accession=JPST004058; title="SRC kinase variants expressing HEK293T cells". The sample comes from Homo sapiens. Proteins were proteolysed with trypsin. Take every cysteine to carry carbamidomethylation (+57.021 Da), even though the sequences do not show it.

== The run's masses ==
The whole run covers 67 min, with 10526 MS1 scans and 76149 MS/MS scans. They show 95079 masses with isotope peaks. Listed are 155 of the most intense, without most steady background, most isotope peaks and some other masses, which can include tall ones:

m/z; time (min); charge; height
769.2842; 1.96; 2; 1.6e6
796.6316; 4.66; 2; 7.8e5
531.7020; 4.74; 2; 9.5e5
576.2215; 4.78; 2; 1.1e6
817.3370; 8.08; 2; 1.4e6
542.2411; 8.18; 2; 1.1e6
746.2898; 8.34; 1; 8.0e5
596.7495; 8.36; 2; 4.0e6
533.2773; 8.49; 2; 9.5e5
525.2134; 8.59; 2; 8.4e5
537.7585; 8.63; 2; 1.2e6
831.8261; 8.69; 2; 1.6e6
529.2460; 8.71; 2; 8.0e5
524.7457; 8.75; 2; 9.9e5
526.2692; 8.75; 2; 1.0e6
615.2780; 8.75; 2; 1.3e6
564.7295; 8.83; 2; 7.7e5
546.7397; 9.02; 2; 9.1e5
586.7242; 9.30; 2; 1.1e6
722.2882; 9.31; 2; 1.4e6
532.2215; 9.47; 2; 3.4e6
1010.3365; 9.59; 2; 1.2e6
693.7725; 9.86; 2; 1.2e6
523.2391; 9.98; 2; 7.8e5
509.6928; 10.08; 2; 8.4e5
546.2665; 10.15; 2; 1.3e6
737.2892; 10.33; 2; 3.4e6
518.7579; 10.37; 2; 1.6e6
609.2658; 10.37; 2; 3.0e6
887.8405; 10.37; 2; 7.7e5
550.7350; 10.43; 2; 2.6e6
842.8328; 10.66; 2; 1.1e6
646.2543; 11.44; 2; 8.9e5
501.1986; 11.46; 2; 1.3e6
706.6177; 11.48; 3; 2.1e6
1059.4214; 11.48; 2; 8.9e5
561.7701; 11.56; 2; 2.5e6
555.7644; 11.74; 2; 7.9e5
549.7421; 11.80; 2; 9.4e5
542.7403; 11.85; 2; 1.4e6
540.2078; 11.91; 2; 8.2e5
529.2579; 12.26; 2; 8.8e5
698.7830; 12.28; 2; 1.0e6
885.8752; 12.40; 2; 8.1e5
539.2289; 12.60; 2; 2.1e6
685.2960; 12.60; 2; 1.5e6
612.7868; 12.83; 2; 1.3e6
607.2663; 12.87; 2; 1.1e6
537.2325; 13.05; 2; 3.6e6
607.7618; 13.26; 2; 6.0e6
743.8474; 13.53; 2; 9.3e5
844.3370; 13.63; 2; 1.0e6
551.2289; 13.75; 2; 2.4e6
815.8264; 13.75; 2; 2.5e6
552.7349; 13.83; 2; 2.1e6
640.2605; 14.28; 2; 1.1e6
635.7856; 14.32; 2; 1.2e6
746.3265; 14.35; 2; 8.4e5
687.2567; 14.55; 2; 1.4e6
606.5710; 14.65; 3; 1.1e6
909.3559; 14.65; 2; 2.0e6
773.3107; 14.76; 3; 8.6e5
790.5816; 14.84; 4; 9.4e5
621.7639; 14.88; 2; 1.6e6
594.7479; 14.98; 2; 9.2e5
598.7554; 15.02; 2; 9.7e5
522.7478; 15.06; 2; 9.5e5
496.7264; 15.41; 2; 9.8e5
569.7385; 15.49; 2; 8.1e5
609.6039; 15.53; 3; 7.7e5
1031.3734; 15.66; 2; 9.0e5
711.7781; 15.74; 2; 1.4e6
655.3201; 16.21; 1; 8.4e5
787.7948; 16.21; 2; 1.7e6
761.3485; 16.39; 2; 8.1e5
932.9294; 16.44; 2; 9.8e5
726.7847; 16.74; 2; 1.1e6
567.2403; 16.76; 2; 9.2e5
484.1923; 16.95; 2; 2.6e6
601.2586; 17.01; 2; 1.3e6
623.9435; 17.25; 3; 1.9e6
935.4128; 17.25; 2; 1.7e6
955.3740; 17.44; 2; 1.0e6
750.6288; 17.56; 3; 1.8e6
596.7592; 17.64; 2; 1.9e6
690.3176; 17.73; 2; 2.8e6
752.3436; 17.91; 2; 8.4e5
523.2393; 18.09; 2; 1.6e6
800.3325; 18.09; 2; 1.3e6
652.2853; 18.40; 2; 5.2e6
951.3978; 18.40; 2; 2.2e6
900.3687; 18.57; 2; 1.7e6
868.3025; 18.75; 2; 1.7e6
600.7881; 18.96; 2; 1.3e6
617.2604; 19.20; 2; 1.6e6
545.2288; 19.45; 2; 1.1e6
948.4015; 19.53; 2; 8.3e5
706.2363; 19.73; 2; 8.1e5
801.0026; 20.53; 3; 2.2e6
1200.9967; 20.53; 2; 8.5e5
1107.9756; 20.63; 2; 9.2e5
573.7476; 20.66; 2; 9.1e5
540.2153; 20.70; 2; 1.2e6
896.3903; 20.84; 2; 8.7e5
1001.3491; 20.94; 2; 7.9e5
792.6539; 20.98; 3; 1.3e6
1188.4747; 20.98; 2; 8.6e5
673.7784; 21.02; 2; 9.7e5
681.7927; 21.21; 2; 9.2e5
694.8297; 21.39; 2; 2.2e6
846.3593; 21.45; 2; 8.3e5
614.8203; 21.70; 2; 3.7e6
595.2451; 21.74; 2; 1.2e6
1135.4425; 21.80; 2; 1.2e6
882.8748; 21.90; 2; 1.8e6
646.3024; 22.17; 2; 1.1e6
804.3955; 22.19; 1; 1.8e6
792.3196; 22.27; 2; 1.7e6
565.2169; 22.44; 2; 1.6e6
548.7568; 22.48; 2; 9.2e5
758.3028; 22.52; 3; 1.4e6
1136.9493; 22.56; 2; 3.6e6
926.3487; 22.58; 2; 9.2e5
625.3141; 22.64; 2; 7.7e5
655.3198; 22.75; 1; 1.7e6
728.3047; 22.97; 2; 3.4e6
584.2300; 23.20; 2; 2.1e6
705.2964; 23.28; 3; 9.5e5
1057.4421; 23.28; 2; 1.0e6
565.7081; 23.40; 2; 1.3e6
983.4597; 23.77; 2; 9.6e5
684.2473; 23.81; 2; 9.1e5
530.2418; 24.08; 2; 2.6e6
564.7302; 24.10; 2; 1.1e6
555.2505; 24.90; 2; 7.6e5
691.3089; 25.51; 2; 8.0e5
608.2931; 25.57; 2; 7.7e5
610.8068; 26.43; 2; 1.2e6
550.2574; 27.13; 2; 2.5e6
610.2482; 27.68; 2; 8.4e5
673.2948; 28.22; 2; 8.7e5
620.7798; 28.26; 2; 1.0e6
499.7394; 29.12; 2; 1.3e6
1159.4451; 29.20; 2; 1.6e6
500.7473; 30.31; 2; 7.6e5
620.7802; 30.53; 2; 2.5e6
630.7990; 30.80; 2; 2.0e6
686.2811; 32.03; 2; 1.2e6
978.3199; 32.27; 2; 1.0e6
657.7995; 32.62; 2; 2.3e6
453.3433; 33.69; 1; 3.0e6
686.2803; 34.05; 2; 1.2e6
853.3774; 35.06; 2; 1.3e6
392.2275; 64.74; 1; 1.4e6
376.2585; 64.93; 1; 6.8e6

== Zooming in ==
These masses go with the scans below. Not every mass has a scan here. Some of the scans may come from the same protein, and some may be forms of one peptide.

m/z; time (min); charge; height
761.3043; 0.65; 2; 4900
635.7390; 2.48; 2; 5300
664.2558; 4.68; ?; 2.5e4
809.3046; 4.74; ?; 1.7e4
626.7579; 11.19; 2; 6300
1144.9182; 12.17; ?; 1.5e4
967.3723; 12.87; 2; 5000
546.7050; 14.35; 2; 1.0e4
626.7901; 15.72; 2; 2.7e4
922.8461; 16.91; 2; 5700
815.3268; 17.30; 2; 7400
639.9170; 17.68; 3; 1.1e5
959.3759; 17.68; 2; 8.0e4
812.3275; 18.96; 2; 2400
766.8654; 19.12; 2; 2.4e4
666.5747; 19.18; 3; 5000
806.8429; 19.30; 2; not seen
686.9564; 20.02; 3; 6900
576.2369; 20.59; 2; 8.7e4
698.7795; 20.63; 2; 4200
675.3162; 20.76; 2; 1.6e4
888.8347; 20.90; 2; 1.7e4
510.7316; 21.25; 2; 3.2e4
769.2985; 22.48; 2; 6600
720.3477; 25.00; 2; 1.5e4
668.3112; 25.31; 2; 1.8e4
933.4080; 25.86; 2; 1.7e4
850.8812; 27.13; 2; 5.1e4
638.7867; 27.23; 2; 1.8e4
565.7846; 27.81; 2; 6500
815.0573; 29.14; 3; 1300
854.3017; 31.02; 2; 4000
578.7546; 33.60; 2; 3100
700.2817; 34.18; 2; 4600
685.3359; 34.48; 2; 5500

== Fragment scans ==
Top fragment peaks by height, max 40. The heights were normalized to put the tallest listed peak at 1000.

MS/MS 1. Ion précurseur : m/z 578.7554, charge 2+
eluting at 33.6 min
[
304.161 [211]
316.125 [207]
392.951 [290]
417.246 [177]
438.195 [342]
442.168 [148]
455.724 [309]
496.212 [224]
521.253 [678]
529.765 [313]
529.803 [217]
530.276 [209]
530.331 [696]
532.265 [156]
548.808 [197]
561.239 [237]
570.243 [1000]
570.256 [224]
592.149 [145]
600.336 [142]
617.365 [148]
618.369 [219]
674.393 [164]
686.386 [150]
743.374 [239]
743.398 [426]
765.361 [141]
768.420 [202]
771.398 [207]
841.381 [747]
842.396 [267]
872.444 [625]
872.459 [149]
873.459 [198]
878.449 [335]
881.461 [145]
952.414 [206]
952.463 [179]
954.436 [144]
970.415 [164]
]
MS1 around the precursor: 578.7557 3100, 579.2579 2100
Top candidate: WES[Phospho]GSLLER (confident, 99%)
Source protein: Transcription elongation regulator 1 (TCERG1, O14776)
Ions assigned: y2 = 304.161, b2 = 316.125, y3 = 417.246, b4-H3PO4 = 442.168, p-H3PO4 2+ = 529.765, y4 = 530.331, p-NH3 2+ = 570.243, y5-NH3 = 600.336, y5 = 617.365, y6 = 674.393, y7-H3PO4 = 743.398, y7 = 841.381, y8-H3PO4 = 872.444, y8-H2O = 952.414, y8 = 970.415

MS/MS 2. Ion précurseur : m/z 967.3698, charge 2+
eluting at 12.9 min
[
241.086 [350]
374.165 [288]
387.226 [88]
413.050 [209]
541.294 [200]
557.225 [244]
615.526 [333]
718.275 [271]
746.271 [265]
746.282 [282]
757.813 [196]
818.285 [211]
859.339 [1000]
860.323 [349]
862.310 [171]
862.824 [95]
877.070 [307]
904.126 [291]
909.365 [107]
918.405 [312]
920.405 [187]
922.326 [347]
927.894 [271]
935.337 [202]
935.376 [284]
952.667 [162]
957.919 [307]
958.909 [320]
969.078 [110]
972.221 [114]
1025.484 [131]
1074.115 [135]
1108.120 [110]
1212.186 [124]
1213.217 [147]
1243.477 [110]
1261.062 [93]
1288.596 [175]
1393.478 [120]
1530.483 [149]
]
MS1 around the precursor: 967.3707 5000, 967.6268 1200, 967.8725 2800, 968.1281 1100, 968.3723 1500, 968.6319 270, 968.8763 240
Top candidate: TDPENTDY[Phospho]TM[Oxidation]EHGATR (leaning, 75%); or TDPENT[Phospho]DYTM[Oxidation]EHGATR (doubtful, 10%)
Same sequence; the site is what is uncertain.
Source protein: Splicing factor YJU2 (YJU2, Q9BW85)
Ions assigned for the leading candidate: y5 = 541.294, b5 = 557.225, y12 2+ = 746.282, y14 2+ = 859.339, y8 = 918.405, p-CH4SO 2+ = 935.376, b12 = 1530.483

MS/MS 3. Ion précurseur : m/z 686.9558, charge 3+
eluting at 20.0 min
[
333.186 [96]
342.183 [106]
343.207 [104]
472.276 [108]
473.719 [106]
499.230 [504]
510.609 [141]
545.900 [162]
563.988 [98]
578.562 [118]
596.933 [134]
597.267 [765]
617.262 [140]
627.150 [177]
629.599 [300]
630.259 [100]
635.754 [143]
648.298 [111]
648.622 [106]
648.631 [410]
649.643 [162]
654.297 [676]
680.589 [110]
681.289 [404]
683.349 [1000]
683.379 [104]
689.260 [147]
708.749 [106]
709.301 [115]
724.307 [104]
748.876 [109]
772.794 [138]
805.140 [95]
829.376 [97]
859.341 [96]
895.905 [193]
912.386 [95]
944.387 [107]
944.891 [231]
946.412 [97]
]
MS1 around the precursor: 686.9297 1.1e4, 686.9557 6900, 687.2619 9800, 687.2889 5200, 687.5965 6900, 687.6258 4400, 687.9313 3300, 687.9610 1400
Top candidate: ATPGHTGCLS[Phospho]PGCPDQPAR (doubtful, 35%); or AT[Phospho]PGHTGCLSPGCPDQPAR (doubtful, 20%); or another sequence or form (tentative, 45%)
Same sequence; the site is what is uncertain.
Source protein: PIDD1 alternative open reading frame protein (PIDD1, C0HMD6), if the peptide is right
Ions assigned for the leading candidate: y6 2+ = 342.183, y3 = 343.207, y9 2+ = 499.230, y11-H2O 2+ = 630.259, p-H3PO4 3+ = 654.297, p-NH3 3+ = 681.289, y6 = 683.349

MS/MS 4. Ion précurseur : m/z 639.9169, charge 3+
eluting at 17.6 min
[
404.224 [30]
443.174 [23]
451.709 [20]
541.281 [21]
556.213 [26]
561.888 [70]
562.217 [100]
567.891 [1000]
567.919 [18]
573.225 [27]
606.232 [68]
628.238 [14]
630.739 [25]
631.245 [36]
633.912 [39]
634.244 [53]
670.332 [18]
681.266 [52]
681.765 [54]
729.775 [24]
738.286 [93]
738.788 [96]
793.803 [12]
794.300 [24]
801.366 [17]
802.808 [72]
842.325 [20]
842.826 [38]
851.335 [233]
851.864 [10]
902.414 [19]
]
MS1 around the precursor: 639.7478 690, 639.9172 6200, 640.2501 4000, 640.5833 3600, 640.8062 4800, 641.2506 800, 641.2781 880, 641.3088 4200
Top candidate: TDPENTDY[Phospho]TMEHGATR (confident, 99%)
Source protein: Splicing factor YJU2 (YJU2, Q9BW85)
Ions assigned: y4 = 404.224, b4 = 443.174, y8 2+ = 451.709, y5 = 541.281, y14 3+ = 567.891, y9 2+ = 573.225, y15 3+ = 606.232, y10 2+ = 630.739, y10 2+ isotope = 631.245, p-H2O 3+ = 633.912, p-NH3 3+ = 634.244, y6 = 670.332, y11 2+ = 681.266, y11 2+ isotope = 681.765, y12-NH3 2+ = 729.775, y12 2+ = 738.286, y12 2+ isotope = 738.788, y13-H2O 2+ = 793.803, y13-NH3 2+ = 794.300, y7 = 801.366, y13 2+ = 802.808, y14-H2O 2+ = 842.325, y14-NH3 2+ = 842.826, y14 2+ = 851.335, y8 = 902.414

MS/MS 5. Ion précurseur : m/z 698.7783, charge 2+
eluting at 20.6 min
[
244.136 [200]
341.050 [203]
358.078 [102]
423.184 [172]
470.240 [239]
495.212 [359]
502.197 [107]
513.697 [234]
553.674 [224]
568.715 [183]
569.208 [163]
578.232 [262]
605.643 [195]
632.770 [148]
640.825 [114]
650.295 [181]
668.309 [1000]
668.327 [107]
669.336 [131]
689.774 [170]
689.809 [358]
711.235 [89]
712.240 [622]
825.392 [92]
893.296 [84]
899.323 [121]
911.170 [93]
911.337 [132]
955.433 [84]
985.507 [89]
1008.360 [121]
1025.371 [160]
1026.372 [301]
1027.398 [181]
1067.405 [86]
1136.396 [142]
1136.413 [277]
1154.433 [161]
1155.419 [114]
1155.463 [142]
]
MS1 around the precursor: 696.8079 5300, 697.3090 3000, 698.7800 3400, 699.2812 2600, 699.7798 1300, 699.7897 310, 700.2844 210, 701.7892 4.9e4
Top candidate: EIENY[Phospho]PTCYK (fairly confident, 90%)
Source protein: Gamma-soluble NSF attachment protein (NAPG, Q99747)
Ions assigned: y8-H2O 2+ = 568.715, y8-NH3 2+ = 569.208, y5-H2O = 650.295, y5 = 668.309, p-H2O 2+ = 689.774, b5-H2O = 711.235, y6 = 911.337, y7-NH3 = 1008.360, y7 = 1025.371, y8-H2O = 1136.413, y8 = 1154.433

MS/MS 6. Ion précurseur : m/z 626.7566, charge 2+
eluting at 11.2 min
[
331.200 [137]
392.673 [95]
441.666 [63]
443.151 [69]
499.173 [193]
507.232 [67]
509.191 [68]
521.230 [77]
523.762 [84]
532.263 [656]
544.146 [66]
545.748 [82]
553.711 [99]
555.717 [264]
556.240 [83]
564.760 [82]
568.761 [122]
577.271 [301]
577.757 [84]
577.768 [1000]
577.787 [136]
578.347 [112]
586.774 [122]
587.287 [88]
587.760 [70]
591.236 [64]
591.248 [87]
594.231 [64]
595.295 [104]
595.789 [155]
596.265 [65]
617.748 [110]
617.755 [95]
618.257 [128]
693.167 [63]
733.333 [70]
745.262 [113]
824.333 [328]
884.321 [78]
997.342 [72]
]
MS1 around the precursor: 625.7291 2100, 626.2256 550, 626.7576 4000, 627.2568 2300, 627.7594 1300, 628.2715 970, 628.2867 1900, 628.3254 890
Top candidate: AALDHSCS[Phospho]PSK (fairly confident, 90%); or AALDHS[Phospho]CSPSK (doubtful, 10%)
Same sequence; the site is what is uncertain.
Source protein: Kinesin-like protein KIF24 (KIF24, Q5T7B8)
Ions assigned for the leading candidate: y3 = 331.200, y7-H3PO4 2+ = 392.673, y7 2+ = 441.666, y8 2+ = 499.173, b10 2+ = 553.711, y9 2+ = 555.717, b6-H2O = 577.271, p-H3PO4 2+ = 577.768, y10 2+ = 591.236, b6 = 595.295, p-H2O 2+ = 617.748, y6 = 745.262, b8-H3PO4 = 824.333, y8 = 997.342

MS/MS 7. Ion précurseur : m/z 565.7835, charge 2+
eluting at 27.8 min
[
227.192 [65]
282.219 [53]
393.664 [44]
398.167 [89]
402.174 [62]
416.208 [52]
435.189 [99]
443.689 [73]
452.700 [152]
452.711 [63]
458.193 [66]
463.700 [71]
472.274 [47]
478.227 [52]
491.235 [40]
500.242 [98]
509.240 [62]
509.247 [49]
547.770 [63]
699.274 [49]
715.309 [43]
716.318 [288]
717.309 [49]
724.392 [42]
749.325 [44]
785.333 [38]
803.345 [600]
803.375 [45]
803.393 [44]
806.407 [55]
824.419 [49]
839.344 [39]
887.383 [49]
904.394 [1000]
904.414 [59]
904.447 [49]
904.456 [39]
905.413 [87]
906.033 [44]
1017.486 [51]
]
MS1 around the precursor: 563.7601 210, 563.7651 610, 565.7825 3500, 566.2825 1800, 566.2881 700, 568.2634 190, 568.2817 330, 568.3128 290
Top candidate: LLTSGY[Phospho]LQR (confident, 99%)
Source protein: Ubiquitin thioesterase OTUB1 (OTUB1, Q96FW1)
Ions assigned: y6-NH3 2+ = 393.664, y6 2+ = 402.174, y7-H2O 2+ = 443.689, y7 2+ = 452.700, b5 = 472.274, y8-H2O 2+ = 500.242, y8 2+ = 509.240, y5-NH3 = 699.274, b6 = 715.309, y5 = 716.318, y6-H2O = 785.333, y6 = 803.345, y7-NH3 = 887.383, y7 = 904.394, y8 = 1017.486

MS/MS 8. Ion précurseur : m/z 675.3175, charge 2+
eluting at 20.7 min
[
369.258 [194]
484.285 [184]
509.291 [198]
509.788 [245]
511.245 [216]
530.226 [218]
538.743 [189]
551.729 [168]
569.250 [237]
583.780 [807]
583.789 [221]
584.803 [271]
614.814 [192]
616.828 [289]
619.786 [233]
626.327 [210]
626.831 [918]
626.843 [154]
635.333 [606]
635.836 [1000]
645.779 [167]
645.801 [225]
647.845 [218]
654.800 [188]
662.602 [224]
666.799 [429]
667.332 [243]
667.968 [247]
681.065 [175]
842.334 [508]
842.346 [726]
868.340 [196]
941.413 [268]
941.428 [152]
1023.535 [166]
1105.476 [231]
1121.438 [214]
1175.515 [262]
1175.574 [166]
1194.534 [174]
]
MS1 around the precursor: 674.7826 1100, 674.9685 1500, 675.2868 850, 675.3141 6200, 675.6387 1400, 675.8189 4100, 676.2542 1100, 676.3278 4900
Top candidate: IVRDY[Phospho]DVYAR (confident, 99%)
Source protein: Choline-phosphate cytidylyltransferase A (PCYT1A, P49585) (or a close relative)
Ions assigned: b3 = 369.258, b4 = 484.285, y8 2+ = 569.250, p-H3PO4 2+ = 626.327, p-NH3 2+ = 666.799, b6 = 842.346, b7 = 941.413, b9 = 1175.515

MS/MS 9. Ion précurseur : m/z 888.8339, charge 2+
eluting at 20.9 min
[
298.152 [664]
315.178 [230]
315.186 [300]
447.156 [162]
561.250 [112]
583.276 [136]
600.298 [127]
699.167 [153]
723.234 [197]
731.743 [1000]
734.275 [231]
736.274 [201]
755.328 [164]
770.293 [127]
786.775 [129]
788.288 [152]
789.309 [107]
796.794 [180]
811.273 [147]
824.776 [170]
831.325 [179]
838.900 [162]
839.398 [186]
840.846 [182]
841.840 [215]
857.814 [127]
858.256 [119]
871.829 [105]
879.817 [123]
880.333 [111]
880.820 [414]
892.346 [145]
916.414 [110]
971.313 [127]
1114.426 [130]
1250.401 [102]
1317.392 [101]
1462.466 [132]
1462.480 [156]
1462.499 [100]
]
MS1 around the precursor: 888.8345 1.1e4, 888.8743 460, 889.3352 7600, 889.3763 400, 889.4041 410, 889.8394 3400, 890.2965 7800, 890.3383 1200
Top candidate: WKPDY[Phospho]DSAASEY[Phospho]GK (confident, 99%)
Source protein: Gamma-soluble NSF attachment protein (NAPG, Q99747)
Ions assigned: b2-NH3 = 298.152, b2 = 315.178, y12-NH3 2+ = 723.234, y12 2+ = 731.743, y6 = 734.275, b5 = 770.293, y13-H2O 2+ = 786.775, y7-NH3 = 788.288, p-H2O 2+ = 879.817, y8 = 892.346, b9 = 1114.426, y10 = 1250.401, y12 = 1462.480

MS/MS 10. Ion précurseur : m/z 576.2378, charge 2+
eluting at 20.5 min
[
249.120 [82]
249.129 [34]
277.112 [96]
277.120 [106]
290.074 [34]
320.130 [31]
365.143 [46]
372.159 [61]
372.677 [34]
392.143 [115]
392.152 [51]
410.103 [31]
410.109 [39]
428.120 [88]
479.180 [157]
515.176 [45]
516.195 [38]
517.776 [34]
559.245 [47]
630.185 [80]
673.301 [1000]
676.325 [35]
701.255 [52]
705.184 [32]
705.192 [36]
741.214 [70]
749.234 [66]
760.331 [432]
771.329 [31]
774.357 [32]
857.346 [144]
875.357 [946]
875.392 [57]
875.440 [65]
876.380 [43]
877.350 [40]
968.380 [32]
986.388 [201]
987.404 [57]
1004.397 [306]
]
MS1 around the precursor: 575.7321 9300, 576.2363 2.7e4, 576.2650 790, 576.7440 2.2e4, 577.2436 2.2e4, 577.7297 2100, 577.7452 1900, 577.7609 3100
Top candidate: FEDSPSY[Phospho]VK (confident, 99%)
Source protein: SWI/SNF-related matrix-associated actin-dependent regulator of chromatin subfamily A member 5 (SMARCA5, O60264)
Ions assigned: b2 = 277.120, y6-NH3 2+ = 372.159, b3 = 392.143, int. PSY[Phospho]-H2O = 410.109, int. PSY[Phospho] = 428.120, b4 = 479.180, y5 = 673.301, y6 = 760.331, y7-H2O = 857.346, y7 = 875.357, y8-H2O = 986.388, y8 = 1004.397

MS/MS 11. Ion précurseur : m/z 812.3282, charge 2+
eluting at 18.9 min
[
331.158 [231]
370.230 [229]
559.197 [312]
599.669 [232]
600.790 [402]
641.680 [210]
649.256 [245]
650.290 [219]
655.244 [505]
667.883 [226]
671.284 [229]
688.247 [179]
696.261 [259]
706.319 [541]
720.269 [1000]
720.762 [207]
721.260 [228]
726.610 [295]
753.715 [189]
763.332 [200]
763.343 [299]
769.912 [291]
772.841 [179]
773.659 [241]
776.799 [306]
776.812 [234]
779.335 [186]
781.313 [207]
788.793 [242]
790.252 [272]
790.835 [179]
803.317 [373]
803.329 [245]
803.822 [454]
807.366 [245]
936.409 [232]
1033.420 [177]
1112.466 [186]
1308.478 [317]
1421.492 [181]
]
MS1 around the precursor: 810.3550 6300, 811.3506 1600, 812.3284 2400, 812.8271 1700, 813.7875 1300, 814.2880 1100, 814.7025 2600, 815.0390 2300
Top candidate: AIMY[Phospho]EETTY[Phospho]SKK (fairly confident, 90%); or AIMY[Phospho]EETTYS[Phospho]KK (doubtful, 5%)
Same sequence; the site is what is uncertain.
Source protein: DNA mismatch repair protein Msh6 (MSH6, P52701)
Ions assigned for the leading candidate: b4 = 559.197, b5 = 688.247, y5 = 706.319, y10 2+ = 720.269, p-H3PO4 2+ = 763.332, y11 2+ = 776.812, p-H2O 2+ = 803.317, p-NH3 2+ = 803.822, y6 = 807.366, y7 = 936.409, y9 = 1308.478, y10-H2O = 1421.492

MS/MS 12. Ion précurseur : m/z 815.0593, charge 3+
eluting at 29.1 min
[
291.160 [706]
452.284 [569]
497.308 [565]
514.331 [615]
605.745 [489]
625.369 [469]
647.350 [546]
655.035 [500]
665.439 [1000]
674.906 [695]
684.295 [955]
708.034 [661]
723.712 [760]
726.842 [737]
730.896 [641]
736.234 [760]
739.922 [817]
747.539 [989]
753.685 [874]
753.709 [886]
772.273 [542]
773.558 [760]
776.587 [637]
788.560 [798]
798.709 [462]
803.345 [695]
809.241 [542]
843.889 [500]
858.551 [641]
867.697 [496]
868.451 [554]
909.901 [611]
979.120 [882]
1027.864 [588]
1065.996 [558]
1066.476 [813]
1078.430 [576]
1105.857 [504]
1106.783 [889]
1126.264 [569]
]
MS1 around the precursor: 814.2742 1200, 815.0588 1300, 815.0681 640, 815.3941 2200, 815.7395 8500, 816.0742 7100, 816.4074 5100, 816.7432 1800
Top candidate: ALQALQNEPIPERS[Phospho]PQNGESGK (tentative, 45%); or ALQALQNEPIPERSPQNGES[Phospho]GK (doubtful, 15%); or another sequence or form (tentative, 40%)
Same sequence; the site is what is uncertain.
Source protein: Double-stranded RNA-binding protein Staufen homolog 2 (STAU2, Q9NUL3), if the peptide is right
Ions assigned for the leading candidate: b5 = 497.308, b6 = 625.369, b13 2+ = 730.896, y20 3+ = 753.685, b8 = 868.451, y16 2+ = 909.901, y19 2+ = 1065.996

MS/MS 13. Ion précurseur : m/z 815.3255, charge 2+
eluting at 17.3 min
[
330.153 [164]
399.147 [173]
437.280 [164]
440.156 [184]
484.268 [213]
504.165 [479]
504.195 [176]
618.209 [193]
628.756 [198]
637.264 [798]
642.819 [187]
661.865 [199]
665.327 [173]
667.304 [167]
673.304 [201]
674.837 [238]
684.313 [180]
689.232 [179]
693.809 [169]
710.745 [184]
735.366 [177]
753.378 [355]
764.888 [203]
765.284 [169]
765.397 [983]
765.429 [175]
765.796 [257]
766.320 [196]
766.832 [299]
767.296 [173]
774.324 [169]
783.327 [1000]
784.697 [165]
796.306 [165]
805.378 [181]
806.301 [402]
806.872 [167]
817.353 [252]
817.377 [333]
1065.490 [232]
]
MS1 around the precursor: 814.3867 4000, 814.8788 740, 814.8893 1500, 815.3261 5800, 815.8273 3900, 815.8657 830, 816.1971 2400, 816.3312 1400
Top candidate: Y[Phospho]LM[Oxidation]EEDEDAYKK (fairly confident, 90%)
Source protein: Large ribosomal subunit protein uL18 (RPL5, P46777)
Ions assigned: b3-CH4SO = 440.156, b3 = 504.165, y10-NH3 2+ = 628.756, y10 2+ = 637.264, y11 2+ = 693.809, y6-H2O = 735.366, y6 = 753.378, p-H3PO4 2+ = 766.320, p-CH4SO 2+ = 783.327

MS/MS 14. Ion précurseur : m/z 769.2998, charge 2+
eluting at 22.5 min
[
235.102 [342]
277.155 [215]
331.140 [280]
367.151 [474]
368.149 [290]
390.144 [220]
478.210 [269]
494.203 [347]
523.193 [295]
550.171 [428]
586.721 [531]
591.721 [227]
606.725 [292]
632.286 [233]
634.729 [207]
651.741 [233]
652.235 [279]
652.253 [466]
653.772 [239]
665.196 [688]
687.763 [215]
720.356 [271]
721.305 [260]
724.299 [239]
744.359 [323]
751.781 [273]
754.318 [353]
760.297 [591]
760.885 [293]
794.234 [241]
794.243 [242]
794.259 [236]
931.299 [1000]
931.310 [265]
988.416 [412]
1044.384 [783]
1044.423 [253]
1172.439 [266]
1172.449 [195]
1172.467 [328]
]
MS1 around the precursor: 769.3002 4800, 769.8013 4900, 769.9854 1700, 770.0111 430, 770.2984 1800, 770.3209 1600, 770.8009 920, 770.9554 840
Top candidate: YAMQLHEDCY[Phospho]K (confident, 99%)
Source protein: Nonsense-mediated mRNA decay factor SMG8 (SMG8, Q8ND04)
Ions assigned: int. AMQ = 331.140, y2 = 390.144, b4 = 494.203, y3 = 550.171, y8 2+ = 586.721, y9 2+ = 652.253, y4 = 665.196, y10 2+ = 687.763, b6 = 744.359, p-H2O 2+ = 760.297, y5 = 794.243, y6 = 931.299, b8 = 988.416, y7 = 1044.384, y8 = 1172.439

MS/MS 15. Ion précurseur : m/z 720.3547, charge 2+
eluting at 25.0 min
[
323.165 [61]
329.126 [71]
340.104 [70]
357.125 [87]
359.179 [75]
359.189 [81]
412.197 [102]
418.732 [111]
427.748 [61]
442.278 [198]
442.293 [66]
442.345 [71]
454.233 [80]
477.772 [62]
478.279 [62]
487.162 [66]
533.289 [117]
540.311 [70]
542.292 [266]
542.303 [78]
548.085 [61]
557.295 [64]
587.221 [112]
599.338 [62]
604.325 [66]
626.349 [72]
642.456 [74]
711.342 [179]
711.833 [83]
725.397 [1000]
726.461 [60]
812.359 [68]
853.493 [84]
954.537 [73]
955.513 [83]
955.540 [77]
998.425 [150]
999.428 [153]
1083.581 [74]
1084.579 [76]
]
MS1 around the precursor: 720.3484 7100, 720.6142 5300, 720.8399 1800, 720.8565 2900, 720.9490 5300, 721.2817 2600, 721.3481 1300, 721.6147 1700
Top candidate: Y[Phospho]LETKPADLGPR (confident, 99%)
Source protein: tRNA-dihydrouridine(47) synthase [NAD(P)(+)]-like (DUS3L, Q96G46)
Ions assigned: a2 = 329.126, b2 = 357.125, y8-NH3 2+ = 418.732, y4 = 442.278, int. PADLG = 454.233, y9 2+ = 477.772, y10-H2O 2+ = 533.289, y10 2+ = 542.292, b4 = 587.221, p-H2O 2+ = 711.342, p-NH3 2+ = 711.833, y7 = 725.397, b6 = 812.359, y8 = 853.493, y9 = 954.537, y9 isotope = 955.540, b8 = 998.425, b8 isotope = 999.428, y10 = 1083.581, y10 isotope = 1084.579

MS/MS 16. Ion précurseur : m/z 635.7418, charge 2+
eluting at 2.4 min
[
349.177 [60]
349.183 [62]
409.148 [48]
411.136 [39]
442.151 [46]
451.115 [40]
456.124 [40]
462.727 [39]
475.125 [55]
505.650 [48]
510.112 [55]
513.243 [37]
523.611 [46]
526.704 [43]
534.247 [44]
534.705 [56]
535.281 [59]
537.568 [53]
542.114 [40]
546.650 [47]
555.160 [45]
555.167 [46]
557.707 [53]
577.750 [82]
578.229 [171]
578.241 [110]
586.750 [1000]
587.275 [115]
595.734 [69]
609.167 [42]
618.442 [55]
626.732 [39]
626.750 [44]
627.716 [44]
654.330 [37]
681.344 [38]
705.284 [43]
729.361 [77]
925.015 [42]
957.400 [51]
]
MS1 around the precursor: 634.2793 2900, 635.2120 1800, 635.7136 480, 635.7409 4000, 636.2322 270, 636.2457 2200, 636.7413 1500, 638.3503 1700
Top candidate: DSGS[Phospho]DGHSVSSR (leaning, 75%); or DS[Phospho]GSDGHSVSSR (doubtful, 10%)
Same sequence; the site is what is uncertain.
Source protein: FK506-binding protein 15 (FKBP15, Q5T1M5)
Ions assigned for the leading candidate: y3 = 349.183, y10 2+ = 534.705, y5 = 535.281, b5 = 542.114, y11 2+ = 578.229, p-H3PO4 2+ = 586.750, p-H2O 2+ = 626.732, y6-H2O = 654.330, y7 = 729.361

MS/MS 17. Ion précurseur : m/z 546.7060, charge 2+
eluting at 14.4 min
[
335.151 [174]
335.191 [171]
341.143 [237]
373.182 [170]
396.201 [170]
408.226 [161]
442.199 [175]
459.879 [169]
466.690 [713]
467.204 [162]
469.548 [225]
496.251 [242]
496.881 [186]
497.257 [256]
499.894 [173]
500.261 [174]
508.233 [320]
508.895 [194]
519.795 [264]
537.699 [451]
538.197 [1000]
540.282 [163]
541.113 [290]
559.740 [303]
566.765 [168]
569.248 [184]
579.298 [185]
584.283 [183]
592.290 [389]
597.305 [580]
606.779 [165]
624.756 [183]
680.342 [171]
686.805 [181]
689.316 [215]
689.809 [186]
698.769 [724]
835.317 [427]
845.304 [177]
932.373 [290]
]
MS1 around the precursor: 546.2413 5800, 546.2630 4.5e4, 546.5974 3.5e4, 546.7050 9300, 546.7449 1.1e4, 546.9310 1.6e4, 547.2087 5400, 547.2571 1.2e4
Top candidate: CPY[Phospho]GVTCR (confident, 99%)
Source protein: tRNA-dihydrouridine(47) synthase [NAD(P)(+)]-like (DUS3L, Q96G46)
Ions assigned: y2 = 335.151, y7 2+ = 466.690, p-H2O 2+ = 537.699, p-NH3 2+ = 538.197, y5 = 592.290, y6 = 835.317, y7 = 932.373

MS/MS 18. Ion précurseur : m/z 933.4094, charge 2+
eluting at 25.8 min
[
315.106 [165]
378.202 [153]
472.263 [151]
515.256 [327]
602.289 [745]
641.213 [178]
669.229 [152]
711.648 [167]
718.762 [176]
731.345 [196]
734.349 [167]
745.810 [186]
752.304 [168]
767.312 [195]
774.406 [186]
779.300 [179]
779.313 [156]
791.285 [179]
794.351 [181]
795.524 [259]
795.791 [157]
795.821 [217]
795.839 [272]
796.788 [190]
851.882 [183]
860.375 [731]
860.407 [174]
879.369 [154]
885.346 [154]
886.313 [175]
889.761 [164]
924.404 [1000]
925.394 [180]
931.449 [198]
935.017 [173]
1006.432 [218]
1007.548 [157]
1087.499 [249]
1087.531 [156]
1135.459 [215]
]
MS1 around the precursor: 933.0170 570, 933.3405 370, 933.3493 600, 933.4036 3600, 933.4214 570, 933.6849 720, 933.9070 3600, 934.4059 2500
Top candidate: YLTGTY[Phospho]VQEESPEGGR (leaning, 80%); or YLTGT[Phospho]YVQEESPEGGR (doubtful, 5%); or another sequence or form (doubtful, 15%)
Same sequence; the site is what is uncertain.
Source protein: Arf-GAP with GTPase, ANK repeat and PH domain-containing protein 3 (AGAP3, Q96P47) (or a close relative)
Ions assigned for the leading candidate: b3 = 378.202, y5 = 515.256, y6 = 602.289, b6 = 779.300, y8 = 860.375, p-H2O 2+ = 924.404, b8 = 1006.432, y10 = 1087.499

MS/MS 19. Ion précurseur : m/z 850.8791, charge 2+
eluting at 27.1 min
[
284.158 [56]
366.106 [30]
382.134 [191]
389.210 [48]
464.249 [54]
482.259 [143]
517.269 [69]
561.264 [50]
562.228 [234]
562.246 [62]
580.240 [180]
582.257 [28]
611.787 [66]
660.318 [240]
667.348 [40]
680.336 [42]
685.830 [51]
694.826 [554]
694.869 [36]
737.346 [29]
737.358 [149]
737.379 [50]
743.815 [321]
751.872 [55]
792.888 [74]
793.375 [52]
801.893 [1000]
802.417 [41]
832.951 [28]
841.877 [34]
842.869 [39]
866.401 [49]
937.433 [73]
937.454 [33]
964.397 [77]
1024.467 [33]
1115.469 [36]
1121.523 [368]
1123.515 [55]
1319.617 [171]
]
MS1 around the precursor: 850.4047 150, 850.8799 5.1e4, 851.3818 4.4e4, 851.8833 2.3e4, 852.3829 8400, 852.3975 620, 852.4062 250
Top candidate: TLS[Phospho]PTPSAEGYQDVR (confident, 99%)
Source protein: Actin-binding LIM protein 1 (ABLIM1, O14639)
Ions assigned: b3-H3PO4 = 284.158, int. S[Phospho]PT = 366.106, b3 = 382.134, y3 = 389.210, b5-H3PO4 = 482.259, y4 = 517.269, y10 2+ = 561.264, b5-H2O = 562.228, b5 = 580.240, y11 2+ = 611.787, y12 2+ = 660.318, y5 = 680.336, y13-H3PO4 2+ = 694.826, y6 = 737.358, b8-H3PO4 = 737.379, y13 2+ = 743.815, p-H3PO4 2+ = 801.893, p-H2O 2+ = 841.877, y7 = 866.401, y8 = 937.433, b9 = 964.397, y9 = 1024.467, y10 = 1121.523, y12 = 1319.617

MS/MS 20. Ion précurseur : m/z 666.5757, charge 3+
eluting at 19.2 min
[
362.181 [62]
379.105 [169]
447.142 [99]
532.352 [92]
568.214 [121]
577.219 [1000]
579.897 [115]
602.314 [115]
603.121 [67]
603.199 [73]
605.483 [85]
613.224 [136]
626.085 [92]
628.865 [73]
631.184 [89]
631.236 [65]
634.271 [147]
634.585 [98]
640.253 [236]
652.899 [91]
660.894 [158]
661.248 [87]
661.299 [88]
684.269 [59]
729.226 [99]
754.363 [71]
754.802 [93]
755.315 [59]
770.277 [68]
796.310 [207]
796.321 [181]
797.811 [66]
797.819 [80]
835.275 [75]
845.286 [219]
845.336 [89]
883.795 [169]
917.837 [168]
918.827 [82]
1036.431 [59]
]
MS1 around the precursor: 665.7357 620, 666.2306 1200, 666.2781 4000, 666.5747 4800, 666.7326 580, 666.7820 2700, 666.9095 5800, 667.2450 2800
Top candidate: YY[Phospho]SHVDYRDY[Phospho]DEGR (leaning, 65%); or Y[Phospho]YSHVDYRDY[Phospho]DEGR (doubtful, 15%); or YY[Phospho]SHVDY[Phospho]RDYDEGR (doubtful, 10%); or another sequence or form (doubtful, 10%)
Same sequence; the site is what is uncertain.
Source protein: Periphilin-1 (PPHLN1, Q8NEY8)
Ions assigned for the leading candidate: a2 = 379.105, y8-H2O 2+ = 568.214, y8 2+ = 577.219, a4 = 603.199, b4 = 631.184, b9-H2O 2+ = 631.236, b9 2+ = 640.253, p-NH3 3+ = 660.894, y10 2+ = 684.269, y12 2+ = 796.310, b6 = 845.286, b12 2+ = 883.795, y13 2+ = 917.837

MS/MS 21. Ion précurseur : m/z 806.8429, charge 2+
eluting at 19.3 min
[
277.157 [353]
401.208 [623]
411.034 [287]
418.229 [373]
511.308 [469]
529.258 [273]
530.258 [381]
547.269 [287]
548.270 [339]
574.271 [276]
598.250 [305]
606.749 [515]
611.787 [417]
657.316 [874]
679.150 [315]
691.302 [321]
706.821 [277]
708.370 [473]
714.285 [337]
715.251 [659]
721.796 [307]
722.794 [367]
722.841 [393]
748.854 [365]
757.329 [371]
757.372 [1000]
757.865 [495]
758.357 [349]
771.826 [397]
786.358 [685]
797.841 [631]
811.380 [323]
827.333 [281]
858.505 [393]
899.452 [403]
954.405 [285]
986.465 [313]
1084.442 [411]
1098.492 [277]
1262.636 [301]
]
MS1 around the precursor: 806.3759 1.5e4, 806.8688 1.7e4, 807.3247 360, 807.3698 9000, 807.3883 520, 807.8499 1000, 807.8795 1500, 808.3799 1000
Top candidate: AVTEQGAELS[Phospho]NEER (fairly confident, 90%)
Source protein: 14-3-3 protein theta (YWHAQ, P27348)
Ions assigned: b4 = 401.208, b5 = 529.258, y10 2+ = 606.749, b7 = 657.316, y12 2+ = 721.796, p-H3PO4 2+ = 757.865, b8 = 786.358, p-H2O 2+ = 797.841, y6 = 827.333, b9 = 899.452, y9-H3PO4 = 986.465, y9 = 1084.442

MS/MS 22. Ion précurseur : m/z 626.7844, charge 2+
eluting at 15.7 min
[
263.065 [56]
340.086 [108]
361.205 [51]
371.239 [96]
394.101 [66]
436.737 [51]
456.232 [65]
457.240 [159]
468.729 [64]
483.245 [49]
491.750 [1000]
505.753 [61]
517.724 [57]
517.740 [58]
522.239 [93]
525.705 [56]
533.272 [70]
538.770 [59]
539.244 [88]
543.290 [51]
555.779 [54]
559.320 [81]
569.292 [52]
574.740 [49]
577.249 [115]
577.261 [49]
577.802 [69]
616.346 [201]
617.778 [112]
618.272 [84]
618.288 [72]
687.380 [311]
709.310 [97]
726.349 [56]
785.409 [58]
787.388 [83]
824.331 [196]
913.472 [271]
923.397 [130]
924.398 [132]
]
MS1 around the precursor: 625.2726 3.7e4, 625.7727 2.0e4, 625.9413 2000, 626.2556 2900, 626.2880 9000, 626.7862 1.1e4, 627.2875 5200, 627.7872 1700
Top candidate: ATS[Phospho]PEAGGGGGALK (fairly confident, 90%)
Source protein: Mitogen-activated protein kinase kinase kinase 1 (MAP3K1, Q13233)
Ions assigned: b3 = 340.086, int. S[Phospho]PE = 394.101, y11 2+ = 457.240, y12-H3PO4 2+ = 491.750, b6-H3PO4 = 539.244, y7 = 559.320, p-H3PO4 2+ = 577.802, y8 = 616.346, p-H2O 2+ = 617.778, p-NH3 2+ = 618.272, y9 = 687.380, y11 = 913.472

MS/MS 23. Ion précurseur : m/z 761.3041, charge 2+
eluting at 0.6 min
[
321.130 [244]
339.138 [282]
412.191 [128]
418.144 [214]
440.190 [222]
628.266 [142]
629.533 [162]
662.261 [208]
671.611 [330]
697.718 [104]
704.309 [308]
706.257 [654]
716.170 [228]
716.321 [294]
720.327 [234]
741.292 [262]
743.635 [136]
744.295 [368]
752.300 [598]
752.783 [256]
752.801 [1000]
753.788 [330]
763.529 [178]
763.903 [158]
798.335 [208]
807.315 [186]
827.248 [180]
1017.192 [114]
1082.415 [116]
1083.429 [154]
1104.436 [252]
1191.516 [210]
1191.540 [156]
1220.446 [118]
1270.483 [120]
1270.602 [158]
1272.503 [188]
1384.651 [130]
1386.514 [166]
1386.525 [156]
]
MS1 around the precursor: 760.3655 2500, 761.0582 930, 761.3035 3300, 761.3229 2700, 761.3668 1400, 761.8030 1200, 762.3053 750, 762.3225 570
Top candidate: HNSTTSSTSSGGY[Phospho]R (leaning, 80%); or another sequence or form (doubtful, 20%)
Source protein: Abl interactor 1 (ABI1, Q8IZP0), if the peptide is right
Ions assigned: b3-H2O = 321.130, b3 = 339.138, a4 = 412.191, y2 = 418.144, b4 = 440.190, b6 = 628.266, y6 = 706.257, p-H2O 2+ = 752.300, p-NH3 2+ = 752.783, p-H2O 2+ isotope = 752.801, b8-H2O = 798.335, y7 = 807.315, y10 = 1082.415, b12 = 1104.436, y12 = 1270.483

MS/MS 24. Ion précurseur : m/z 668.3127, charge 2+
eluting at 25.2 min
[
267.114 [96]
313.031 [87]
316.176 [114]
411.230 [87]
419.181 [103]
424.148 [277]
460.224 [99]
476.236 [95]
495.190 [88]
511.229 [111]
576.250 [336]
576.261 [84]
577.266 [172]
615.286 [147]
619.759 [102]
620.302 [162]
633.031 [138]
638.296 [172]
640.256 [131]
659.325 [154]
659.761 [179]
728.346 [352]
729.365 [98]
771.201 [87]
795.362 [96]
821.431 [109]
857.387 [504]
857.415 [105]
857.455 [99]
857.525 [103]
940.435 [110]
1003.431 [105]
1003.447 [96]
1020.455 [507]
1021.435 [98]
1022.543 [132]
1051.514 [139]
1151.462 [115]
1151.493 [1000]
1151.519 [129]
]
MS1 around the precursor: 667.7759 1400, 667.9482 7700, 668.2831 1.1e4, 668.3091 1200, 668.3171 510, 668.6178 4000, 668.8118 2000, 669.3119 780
Top candidate: AIMYEETTYSK (fairly confident, 90%)
Source protein: DNA mismatch repair protein Msh6 (MSH6, P52701)
Ions assigned: y9 2+ = 576.250, y6 = 728.346, y7 = 857.387, y8-NH3 = 1003.431, y8 = 1020.455, y9 = 1151.493

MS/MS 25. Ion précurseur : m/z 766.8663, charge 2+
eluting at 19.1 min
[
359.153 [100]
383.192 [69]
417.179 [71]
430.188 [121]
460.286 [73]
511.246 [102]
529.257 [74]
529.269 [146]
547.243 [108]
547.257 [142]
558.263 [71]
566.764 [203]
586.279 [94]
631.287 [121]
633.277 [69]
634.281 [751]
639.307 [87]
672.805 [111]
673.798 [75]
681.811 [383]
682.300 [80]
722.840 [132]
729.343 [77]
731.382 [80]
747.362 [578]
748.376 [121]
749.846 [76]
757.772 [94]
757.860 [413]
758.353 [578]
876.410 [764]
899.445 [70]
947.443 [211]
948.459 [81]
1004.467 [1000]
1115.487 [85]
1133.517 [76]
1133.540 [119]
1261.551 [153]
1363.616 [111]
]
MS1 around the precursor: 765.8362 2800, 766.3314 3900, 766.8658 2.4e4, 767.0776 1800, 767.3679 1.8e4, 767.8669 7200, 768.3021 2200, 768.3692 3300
Compared with scan 21, the neutral mass is about 79.95 Da lighter. The peaks in common include that scan's b5 and b9. Shifted by that mass, divided by the ion's charge: scan 21's y6 to 747.362, y9 to 1004.467, y10 2+ to 566.764, y12 2+ to 681.811.
Top candidate: AVTEQGAELSNEER (confident, 99%)
Source protein: 14-3-3 protein theta (YWHAQ, P27348)
Ions assigned: int. TEQ = 359.153, b4-H2O = 383.192, y7-NH3 2+ = 430.188, b5-H2O = 511.246, b5 = 529.257, y4 = 547.243, y10-NH3 2+ = 558.263, y10 2+ = 566.764, b6 = 586.279, y11 2+ = 631.287, y5 = 634.281, b7-H2O = 639.307, y12-H2O 2+ = 672.805, y12 2+ = 681.811, y13-NH3 2+ = 722.840, y6-H2O = 729.343, y6 = 747.362, p-H2O 2+ = 757.860, p-NH3 2+ = 758.353, y7 = 876.410, b9 = 899.445, y8 = 947.443, y9 = 1004.467, y10-NH3 = 1115.487, y11 = 1261.551

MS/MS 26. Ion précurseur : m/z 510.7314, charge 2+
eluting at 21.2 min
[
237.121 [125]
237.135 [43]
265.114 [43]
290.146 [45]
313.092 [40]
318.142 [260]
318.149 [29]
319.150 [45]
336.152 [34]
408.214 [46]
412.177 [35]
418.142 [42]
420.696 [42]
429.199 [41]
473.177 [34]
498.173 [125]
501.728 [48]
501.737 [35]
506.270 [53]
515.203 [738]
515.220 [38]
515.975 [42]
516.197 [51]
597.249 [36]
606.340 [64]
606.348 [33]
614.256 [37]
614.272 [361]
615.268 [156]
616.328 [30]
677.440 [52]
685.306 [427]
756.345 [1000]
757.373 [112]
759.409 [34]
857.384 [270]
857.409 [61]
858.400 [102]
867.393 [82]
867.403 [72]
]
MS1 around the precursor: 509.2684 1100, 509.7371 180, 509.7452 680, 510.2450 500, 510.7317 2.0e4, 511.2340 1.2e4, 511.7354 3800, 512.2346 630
Top candidate: YTAAVPY[Phospho]R (confident, 99%)
Source protein: 7-dehydrocholesterol reductase (DHCR7, Q9UBM7)
Ions assigned: a2 = 237.121, b2 = 265.114, b3-H2O = 318.142, b3 = 336.152, y2 = 418.142, y7 2+ = 429.199, y3-NH3 = 498.173, p-H2O 2+ = 501.728, b5 = 506.270, y3 = 515.203, y4-NH3 = 597.249, y4 = 614.272, y5 = 685.306, y6 = 756.345, y7 = 857.384

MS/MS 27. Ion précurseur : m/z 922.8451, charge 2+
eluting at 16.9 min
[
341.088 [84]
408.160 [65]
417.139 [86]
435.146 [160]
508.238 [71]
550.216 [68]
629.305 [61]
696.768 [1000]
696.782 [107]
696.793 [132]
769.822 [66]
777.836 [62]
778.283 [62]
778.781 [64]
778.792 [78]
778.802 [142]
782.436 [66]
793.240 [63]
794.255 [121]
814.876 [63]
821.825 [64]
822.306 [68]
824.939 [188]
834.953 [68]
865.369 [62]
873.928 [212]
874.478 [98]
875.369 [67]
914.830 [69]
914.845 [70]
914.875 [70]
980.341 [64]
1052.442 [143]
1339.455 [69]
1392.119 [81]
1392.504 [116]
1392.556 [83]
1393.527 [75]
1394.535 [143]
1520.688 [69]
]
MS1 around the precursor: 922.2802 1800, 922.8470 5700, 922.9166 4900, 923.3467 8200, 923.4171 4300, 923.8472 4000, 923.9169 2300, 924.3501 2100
Top candidate: DSSYPY[Phospho]SQSDQSMNR (fairly confident, 90%)
Source protein: BAG family molecular chaperone regulator 4 (BAG4, O95429)
Ions assigned: b4-H2O = 435.146, b5 = 550.216, y11 2+ = 696.768, y12 2+ = 778.283, y12 2+ isotope = 778.781, b6 = 793.240, y13 2+ = 821.825, y9 = 1052.442, y11 = 1392.504

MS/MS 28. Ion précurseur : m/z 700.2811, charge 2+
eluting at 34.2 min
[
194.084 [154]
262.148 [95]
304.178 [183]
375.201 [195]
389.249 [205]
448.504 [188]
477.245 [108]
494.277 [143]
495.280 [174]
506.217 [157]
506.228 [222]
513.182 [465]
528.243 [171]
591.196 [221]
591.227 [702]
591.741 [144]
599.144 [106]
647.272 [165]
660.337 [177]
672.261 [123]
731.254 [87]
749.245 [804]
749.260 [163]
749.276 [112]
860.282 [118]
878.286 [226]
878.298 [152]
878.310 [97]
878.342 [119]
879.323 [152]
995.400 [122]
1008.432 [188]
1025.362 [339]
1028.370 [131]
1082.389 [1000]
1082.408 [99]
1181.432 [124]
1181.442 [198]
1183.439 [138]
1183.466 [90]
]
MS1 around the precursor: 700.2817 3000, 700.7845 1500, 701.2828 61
Top candidate: AFVGFEY[Phospho]EDSR (confident, 99%)
Source protein: Nonsense-mediated mRNA decay factor SMG8 (SMG8, Q8ND04)
Ions assigned: y2 = 262.148, b4 = 375.201, y4 = 506.217, y7 2+ = 513.182, y9 2+ = 591.227, y5 = 749.245, y6-H2O = 860.282, y6 = 878.298, y7 = 1025.362, y8 = 1082.389, y9 = 1181.442

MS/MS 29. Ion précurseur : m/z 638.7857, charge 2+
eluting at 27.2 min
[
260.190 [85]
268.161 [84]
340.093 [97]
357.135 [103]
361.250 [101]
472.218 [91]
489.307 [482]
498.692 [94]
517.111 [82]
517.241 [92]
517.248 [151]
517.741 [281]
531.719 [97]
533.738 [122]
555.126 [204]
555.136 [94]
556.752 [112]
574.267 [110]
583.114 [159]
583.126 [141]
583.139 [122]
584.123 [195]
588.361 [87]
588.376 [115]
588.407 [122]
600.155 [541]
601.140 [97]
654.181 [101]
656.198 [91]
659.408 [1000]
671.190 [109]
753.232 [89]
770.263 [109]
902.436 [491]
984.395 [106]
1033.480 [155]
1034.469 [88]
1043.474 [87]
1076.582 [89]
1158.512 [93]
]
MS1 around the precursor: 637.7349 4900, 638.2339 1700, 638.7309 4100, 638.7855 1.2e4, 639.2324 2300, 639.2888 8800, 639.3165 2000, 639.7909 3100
Top candidate: ENMY[Phospho]AVQTLK (confident, 99%)
Source protein: Epsin-1 (EPN1, Q9Y6I3)
Ions assigned: y3 = 361.250, y4 = 489.307, y8 2+ = 517.241, y9 2+ = 574.267, y5 = 588.376, b4-H2O = 600.155, b4-NH3 = 601.140, y6 = 659.408, b5-H2O = 671.190, b6-H2O = 770.263, y7 = 902.436, y8 = 1033.480

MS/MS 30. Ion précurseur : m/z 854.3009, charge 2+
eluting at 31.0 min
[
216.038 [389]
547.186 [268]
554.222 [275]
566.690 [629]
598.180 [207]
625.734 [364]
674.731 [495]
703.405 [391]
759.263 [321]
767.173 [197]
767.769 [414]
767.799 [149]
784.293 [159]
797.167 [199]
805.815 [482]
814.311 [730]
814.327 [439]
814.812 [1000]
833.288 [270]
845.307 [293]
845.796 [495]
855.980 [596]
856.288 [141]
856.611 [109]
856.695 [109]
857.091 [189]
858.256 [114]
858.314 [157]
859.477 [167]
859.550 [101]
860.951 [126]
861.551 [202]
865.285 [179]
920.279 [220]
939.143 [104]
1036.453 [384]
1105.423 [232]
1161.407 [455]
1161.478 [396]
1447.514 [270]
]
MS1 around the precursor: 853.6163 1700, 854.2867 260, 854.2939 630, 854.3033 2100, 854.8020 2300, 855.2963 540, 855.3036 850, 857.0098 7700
Top candidate: [Acetyl]-MWSEGRY[Phospho]EY[Phospho]ER (fairly confident, 90%)
Source protein: Periphilin-1 (PPHLN1, Q8NEY8)
Ions assigned: y3 = 547.186, y7 2+ = 566.690, y9 2+ = 674.731, y10-NH3 2+ = 759.263, y10 2+ = 767.769, p-H2O 2+ = 845.307, p-NH3 2+ = 845.796, b8 = 1161.407

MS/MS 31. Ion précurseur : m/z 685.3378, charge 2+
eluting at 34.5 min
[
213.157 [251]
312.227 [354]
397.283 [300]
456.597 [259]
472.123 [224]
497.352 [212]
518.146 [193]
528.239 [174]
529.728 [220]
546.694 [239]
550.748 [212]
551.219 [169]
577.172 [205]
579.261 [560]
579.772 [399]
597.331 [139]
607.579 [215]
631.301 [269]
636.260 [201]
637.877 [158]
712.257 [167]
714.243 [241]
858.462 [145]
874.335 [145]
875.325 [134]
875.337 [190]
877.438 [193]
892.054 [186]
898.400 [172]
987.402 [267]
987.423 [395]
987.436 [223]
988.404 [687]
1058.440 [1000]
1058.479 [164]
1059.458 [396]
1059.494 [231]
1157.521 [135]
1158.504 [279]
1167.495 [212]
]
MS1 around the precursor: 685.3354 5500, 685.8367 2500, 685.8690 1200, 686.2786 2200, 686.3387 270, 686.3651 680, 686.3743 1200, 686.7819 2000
Top candidate: VLVALY[Phospho]EEPEK (confident, 99%)
Source protein: c-Myc-binding protein (MYCBP, Q99417)
Ions assigned: b2 = 213.157, b3 = 312.227, int. LVAL = 397.283, y8 2+ = 529.728, y9 2+ = 579.261, y5 = 631.301, y6 = 874.335, y7 = 987.402, y8 = 1058.440, y9 = 1157.521

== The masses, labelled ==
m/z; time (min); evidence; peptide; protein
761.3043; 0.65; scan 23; HNSTTSSTSSGGY[Phospho]R (uncertain); ABI1, if the peptide is right
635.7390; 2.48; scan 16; DSGS[Phospho]DGHSVSSR (site uncertain); FKBP15
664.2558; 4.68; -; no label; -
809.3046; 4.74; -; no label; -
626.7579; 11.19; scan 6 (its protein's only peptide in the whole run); AALDHSCS[Phospho]PSK (site uncertain); KIF24 (rests on one peptide)
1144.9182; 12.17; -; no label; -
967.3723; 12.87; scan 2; TDPENTDY[Phospho]TM[Oxidation]EHGATR (site uncertain); YJU2
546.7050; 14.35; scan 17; CPY[Phospho]GVTCR; DUS3L
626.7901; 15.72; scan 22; ATS[Phospho]PEAGGGGGALK; MAP3K1
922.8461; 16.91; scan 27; DSSYPY[Phospho]SQSDQSMNR; BAG4
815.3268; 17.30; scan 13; Y[Phospho]LM[Oxidation]EEDEDAYKK; RPL5
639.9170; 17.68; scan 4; TDPENTDY[Phospho]TMEHGATR; YJU2
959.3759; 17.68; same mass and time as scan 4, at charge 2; TDPENTDY[Phospho]TMEHGATR; YJU2
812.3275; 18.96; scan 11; AIMY[Phospho]EETTY[Phospho]SKK (site uncertain); MSH6
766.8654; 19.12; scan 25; AVTEQGAELSNEER; YWHAQ
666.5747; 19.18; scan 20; YY[Phospho]SHVDYRDY[Phospho]DEGR (site uncertain); PPHLN1
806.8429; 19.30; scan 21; AVTEQGAELS[Phospho]NEER; YWHAQ
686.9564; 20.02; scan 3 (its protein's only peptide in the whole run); ATPGHTGCLS[Phospho]PGCPDQPAR (only a guess); PIDD1, if the peptide is right (rests on one peptide)
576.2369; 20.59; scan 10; FEDSPSY[Phospho]VK; SMARCA5
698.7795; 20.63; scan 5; EIENY[Phospho]PTCYK; NAPG
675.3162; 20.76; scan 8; IVRDY[Phospho]DVYAR; PCYT1A (or a close relative)
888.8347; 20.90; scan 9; WKPDY[Phospho]DSAASEY[Phospho]GK; NAPG
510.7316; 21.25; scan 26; YTAAVPY[Phospho]R; DHCR7
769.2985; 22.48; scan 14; YAMQLHEDCY[Phospho]K; SMG8
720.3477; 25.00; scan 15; Y[Phospho]LETKPADLGPR; DUS3L
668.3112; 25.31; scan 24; AIMYEETTYSK; MSH6
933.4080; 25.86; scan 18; YLTGTY[Phospho]VQEESPEGGR (site uncertain); AGAP3 (or a close relative)
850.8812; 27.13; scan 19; TLS[Phospho]PTPSAEGYQDVR; ABLIM1
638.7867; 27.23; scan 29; ENMY[Phospho]AVQTLK; EPN1
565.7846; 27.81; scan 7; LLTSGY[Phospho]LQR; OTUB1
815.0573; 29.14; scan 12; ALQALQNEPIPERS[Phospho]PQNGESGK (only a guess); STAU2, if the peptide is right
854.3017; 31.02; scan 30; [Acetyl]-MWSEGRY[Phospho]EY[Phospho]ER; PPHLN1
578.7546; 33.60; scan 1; WES[Phospho]GSLLER; TCERG1
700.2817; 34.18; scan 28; AFVGFEY[Phospho]EDSR; SMG8
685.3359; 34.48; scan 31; VLVALY[Phospho]EEPEK; MYCBP

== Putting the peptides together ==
- Scans 5 and 9: 2 peptides of Gamma-soluble NSF attachment protein (NAPG, Q99747). These scans cover residues 27-40 and 186-195 of its 312 residues.
- Scans 11 and 24: 2 peptides of DNA mismatch repair protein Msh6 (MSH6, P52701). These scans cover residues 842-853 of its 1360 residues.
- Scans 14 and 28: 2 peptides of Nonsense-mediated mRNA decay factor SMG8 (SMG8, Q8ND04). These scans cover residues 547-557 and 845-855 of its 991 residues.
- Scans 15 and 17: 2 peptides of tRNA-dihydrouridine(47) synthase [NAD(P)(+)]-like (DUS3L, Q96G46). These scans cover residues 150-161 and 171-178 of its 650 residues.
- Scans 20 and 30: 2 peptides of Periphilin-1 (PPHLN1, Q8NEY8). These scans cover residues 1-11 and 52-65 of its 458 residues.